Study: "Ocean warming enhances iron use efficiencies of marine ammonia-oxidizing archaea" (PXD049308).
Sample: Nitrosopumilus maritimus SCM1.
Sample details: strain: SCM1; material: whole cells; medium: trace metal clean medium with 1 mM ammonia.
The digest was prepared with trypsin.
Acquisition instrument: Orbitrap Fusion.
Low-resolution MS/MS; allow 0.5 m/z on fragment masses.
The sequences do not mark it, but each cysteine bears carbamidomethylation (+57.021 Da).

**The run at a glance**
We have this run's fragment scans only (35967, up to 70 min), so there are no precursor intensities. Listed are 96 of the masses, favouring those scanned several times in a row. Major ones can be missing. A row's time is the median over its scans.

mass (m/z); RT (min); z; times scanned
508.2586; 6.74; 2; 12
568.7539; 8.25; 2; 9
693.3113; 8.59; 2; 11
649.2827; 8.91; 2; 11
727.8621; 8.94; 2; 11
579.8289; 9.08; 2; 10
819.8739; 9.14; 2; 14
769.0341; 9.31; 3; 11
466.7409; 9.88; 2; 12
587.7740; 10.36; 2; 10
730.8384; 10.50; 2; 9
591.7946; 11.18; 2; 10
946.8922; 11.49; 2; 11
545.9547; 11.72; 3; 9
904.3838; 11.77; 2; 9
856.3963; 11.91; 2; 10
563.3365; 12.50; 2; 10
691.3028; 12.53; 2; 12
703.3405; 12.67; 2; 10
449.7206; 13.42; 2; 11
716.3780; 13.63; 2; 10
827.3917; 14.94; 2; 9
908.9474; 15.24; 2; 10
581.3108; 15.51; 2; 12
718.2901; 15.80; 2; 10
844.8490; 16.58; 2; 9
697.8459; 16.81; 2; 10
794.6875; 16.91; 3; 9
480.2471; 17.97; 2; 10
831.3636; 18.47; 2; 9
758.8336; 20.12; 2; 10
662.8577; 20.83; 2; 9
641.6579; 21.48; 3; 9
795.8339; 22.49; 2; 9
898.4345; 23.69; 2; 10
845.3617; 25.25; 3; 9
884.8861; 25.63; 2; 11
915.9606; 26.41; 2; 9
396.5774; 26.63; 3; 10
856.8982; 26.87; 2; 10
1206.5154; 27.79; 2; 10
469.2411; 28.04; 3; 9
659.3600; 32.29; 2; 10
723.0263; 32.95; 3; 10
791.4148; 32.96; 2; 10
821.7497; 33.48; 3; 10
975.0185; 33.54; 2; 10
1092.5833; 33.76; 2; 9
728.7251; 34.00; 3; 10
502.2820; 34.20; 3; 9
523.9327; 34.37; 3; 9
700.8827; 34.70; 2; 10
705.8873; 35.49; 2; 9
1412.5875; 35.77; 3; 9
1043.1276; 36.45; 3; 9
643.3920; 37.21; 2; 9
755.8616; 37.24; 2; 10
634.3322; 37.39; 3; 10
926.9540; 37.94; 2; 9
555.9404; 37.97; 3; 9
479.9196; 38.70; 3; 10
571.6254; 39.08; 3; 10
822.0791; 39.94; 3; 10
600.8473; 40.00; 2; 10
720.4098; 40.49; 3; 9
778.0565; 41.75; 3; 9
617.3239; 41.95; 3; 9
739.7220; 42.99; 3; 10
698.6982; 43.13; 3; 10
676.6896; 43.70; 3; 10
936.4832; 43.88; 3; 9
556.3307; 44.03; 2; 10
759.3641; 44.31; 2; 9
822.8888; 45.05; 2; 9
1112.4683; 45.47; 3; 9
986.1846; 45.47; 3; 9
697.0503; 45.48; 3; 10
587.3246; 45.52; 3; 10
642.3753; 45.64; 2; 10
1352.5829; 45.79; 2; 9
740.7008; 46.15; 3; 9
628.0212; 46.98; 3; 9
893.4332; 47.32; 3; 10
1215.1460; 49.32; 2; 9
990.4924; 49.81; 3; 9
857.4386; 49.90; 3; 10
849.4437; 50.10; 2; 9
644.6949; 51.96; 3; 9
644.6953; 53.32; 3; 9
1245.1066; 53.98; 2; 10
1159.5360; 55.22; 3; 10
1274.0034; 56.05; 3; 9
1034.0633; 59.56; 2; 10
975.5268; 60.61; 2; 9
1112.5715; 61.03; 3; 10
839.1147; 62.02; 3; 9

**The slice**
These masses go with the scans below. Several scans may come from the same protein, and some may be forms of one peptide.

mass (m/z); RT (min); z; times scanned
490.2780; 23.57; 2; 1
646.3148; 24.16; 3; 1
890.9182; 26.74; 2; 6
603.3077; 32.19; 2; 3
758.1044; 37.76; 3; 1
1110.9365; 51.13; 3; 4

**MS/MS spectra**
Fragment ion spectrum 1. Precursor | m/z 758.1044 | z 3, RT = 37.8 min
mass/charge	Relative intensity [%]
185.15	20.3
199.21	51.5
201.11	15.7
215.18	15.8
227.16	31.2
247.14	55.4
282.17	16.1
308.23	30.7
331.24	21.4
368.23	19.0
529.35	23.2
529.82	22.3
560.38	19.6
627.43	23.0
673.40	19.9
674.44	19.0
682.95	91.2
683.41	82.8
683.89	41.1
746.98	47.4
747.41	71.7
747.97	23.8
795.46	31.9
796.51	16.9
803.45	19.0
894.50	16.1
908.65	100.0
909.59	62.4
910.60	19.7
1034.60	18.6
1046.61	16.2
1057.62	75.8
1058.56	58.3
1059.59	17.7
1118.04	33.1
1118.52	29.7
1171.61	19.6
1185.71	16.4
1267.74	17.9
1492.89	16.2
Possible identities:
1. KGQSIIPAIPPIPGTEITQPSK (confidence 90%)
Peak labels: b4++ (201.11), y3 (331.24), y10++ (529.35), y5 (560.38), b6 (627.43), y6 (673.40), y13++ (682.95), b8 (795.46), b8 13C (796.51), b9 (908.65), b9 13C (909.59), y10 (1057.62), y10 13C (1058.56), y12 (1267.74)

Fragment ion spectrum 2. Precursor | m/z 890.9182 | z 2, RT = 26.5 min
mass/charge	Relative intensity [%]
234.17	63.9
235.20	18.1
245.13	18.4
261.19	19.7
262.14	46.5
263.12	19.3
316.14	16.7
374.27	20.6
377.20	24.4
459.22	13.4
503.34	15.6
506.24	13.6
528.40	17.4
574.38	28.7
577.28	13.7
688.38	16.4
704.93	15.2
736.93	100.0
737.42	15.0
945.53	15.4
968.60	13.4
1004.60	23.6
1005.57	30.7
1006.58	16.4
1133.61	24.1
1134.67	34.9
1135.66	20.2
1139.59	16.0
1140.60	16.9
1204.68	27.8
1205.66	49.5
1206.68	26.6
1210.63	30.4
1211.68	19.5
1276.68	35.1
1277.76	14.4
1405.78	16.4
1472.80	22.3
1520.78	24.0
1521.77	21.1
Possible identities:
1. NFDEAAESTEIAELNK (confidence 99%)
Peak labels: a2 (234.17), b2-NH3 (245.13), y2 (261.19), b2 (262.14), y3 (374.27), b3 (377.20), y8++ (459.22), y4 (503.34), b4 (506.24), y5 (574.38), b5 (577.28), y9 (1004.60), y10 (1133.61), y11 (1204.68), b14 (1520.78), b14 13C (1521.77)

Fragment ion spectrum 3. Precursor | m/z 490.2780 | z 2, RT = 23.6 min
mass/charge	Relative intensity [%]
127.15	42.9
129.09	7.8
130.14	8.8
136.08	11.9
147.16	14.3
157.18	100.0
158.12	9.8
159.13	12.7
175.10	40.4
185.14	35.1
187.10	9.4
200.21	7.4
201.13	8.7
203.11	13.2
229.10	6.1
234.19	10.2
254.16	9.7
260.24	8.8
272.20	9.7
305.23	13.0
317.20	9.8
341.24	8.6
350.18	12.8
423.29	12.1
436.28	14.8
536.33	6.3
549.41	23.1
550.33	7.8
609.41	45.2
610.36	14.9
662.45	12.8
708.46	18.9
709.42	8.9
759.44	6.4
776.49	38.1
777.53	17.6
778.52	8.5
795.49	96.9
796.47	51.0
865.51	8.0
Possible identities:
1. ALSVGEYIK (confidence 99%)
Peak labels: y1-H2O (129.09), y1-NH3 (130.14), immonium Y (136.08), y1 (147.16), a2 (157.18), b2 (185.14), b3-H2O (254.16), y2 (260.24), b3 (272.20), y5++ (305.23), y3 (423.29), y5 (609.41), y5 13C (610.36), y6 (708.46), y6 13C (709.42), y7 (795.49), y7 13C (796.47)

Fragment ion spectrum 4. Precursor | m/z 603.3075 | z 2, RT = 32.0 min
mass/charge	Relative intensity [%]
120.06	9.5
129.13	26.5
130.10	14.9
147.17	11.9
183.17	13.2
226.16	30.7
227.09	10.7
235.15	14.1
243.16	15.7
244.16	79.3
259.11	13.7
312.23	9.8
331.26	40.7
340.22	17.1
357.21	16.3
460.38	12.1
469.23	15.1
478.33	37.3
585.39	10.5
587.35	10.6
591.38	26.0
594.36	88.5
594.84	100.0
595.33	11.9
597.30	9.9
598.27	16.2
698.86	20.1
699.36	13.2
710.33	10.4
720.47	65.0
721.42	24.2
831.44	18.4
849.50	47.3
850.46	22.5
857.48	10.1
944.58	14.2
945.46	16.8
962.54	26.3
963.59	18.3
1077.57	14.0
Possible identities:
1. QDLEEIFSPK (confidence 99%)
Peak labels: immonium F (120.06), y1-H2O (129.13), y1 (147.17), b2-H2O or y2-H2O (226.16), b2 or y2 (244.16), y3 (331.26), b3-NH3 (340.22), b3 (357.21), y4-H2O (460.38), b4-NH3 (469.23), y4 (478.33), a5 (587.35), y5 (591.38), parent-H2O++ (594.36), b5-H2O (597.30), b5-NH3 (598.27), b6-H2O (710.33), y6 (720.47), y6 13C (721.42), y7-H2O (831.44), y7 (849.50), y7 13C (850.46), b7-H2O (857.48), y8-H2O or b8-H2O (944.58), b8-NH3 (945.46), y8 or b8 (962.54), y9 (1077.57)

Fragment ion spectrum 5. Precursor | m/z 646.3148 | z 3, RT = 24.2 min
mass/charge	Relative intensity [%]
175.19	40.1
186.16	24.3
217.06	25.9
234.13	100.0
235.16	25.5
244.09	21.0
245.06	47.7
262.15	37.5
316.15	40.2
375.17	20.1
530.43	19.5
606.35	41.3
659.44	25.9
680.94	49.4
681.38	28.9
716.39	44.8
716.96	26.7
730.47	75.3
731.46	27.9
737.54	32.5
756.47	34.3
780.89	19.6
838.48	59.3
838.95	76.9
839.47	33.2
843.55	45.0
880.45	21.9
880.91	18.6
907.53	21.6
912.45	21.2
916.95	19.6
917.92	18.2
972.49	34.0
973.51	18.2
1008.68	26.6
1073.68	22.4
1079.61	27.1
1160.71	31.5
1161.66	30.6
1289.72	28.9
Against scan 2, this peptide measures about 156.10 Da heavier. Recurring here: scan 2's b2. Moved by the same mass: that scan's y3 to 530.43 (y4 here), y4 to 659.44 (y5 here), y5 to 730.47 (y6 here), y9 to 1160.71 (y10 here), y10 to 1289.72 (y11 here).
Possible identities:
1. NFDEAAESTEIAELNKR (confidence 99%)
Peak labels: y1 (175.19), a2 (234.13), b2-H2O (244.09), b2 (262.15), y4 (530.43), y5 (659.44), y12++ (680.94), y13++ (716.39), y6 (730.47), y6 13C (731.46), y14++ (780.89), y15++ (838.48), y7 (843.55), y8 (972.49), y8 13C (973.51), y9 (1073.68), y10 (1160.71), y11 (1289.72)

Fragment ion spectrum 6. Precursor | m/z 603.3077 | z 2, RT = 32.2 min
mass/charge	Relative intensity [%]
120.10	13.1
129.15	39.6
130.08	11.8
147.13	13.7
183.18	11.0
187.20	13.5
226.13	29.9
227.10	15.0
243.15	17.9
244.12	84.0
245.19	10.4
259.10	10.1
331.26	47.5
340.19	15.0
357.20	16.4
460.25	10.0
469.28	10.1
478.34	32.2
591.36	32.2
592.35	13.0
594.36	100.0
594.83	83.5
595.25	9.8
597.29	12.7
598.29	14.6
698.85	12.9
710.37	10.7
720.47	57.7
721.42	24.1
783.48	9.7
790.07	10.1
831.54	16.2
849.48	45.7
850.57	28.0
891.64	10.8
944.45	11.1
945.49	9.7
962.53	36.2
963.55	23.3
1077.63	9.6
The same precursor as scan 4 and at about the same time. Shared peaks include that scan's b3, y1, y3, y4, y5, y6, y7 and y9.
Possible identities:
1. QDLEEIFSPK (confidence 99%)
Peak labels: immonium F (120.10), y1-H2O (129.15), y1 (147.13), b2-H2O (226.13), b2 or y2 (244.12), y3 (331.26), b3-NH3 (340.19), b3 (357.20), y4-H2O (460.25), b4-NH3 (469.28), y4 (478.34), y5 (591.36), y5 13C (592.35), parent-H2O++ (594.36), b5-H2O (597.29), b5-NH3 (598.29), b6-H2O (710.37), y6 (720.47), y6 13C (721.42), y7-H2O (831.54), y7 (849.48), y7 13C (850.57), b8-H2O (944.45), y8 (962.53), y8 13C (963.55), y9 (1077.63)

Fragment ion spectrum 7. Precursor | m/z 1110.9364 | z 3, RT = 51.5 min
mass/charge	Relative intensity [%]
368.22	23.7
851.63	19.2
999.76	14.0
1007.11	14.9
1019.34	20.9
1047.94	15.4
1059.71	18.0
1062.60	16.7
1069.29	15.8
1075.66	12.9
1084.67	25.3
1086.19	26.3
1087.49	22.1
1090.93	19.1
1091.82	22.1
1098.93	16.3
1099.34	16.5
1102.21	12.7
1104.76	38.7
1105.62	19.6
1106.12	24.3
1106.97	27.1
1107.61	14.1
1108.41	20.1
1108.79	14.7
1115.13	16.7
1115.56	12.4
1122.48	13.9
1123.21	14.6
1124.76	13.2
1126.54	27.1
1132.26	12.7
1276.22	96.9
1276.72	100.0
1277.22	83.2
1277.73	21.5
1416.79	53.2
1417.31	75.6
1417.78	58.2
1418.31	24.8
Possible identities:
1. GQSIIPAIPPIPGTEITQPSKQDLEEIFSPK (confidence 60%)
Peak labels: b4-H2O (368.22), b20++ (999.76), a11 or y9-H2O (1059.71), b11 (1087.49), parent-H2O+++ (1104.76), y20++ (1122.48), y23++ (1276.22), y26++ (1416.79)

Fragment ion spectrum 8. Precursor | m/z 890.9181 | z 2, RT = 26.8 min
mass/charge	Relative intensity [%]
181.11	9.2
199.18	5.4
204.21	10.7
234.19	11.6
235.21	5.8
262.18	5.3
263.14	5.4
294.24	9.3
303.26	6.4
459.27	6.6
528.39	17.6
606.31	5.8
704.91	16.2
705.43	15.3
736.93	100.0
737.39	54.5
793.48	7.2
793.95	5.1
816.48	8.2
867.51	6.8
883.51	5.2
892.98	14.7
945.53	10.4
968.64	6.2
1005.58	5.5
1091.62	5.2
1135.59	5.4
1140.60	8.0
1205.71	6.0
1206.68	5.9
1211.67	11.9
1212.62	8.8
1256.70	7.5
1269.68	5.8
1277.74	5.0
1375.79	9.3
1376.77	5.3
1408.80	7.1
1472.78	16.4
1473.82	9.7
Possible identities:
1. NFDEAAESTEIAELNK (confidence 60%)
Peak labels: a2 (234.19), b2 (262.18), y8++ (459.27), y7 (816.48)

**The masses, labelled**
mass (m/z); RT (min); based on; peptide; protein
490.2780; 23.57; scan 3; ALSVGEYIK; Helicase HerA central domain-containing protein (A9A1G0)
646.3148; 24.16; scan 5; NFDEAAESTEIAELNKR; Helicase HerA central domain-containing protein (A9A1G0)
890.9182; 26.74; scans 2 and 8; NFDEAAESTEIAELNK; Helicase HerA central domain-containing protein (A9A1G0)
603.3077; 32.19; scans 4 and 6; QDLEEIFSPK; Helicase HerA central domain-containing protein (A9A1G0)
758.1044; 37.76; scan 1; KGQSIIPAIPPIPGTEITQPSK; Helicase HerA central domain-containing protein (A9A1G0)
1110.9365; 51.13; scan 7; GQSIIPAIPPIPGTEITQPSKQDLEEIFSPK (uncertain); Helicase HerA central domain-containing protein (A9A1G0), if the peptide is right

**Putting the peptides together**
- Scans 1, 2, 3, 4, 5 and 6: 5 peptides of Helicase HerA central domain-containing protein (Nmar_1243, A9A1G0). These scans cover residues 22-30, 57-73 and 92-123 of its 510 residues. Scans 7 and 8 may belong here too.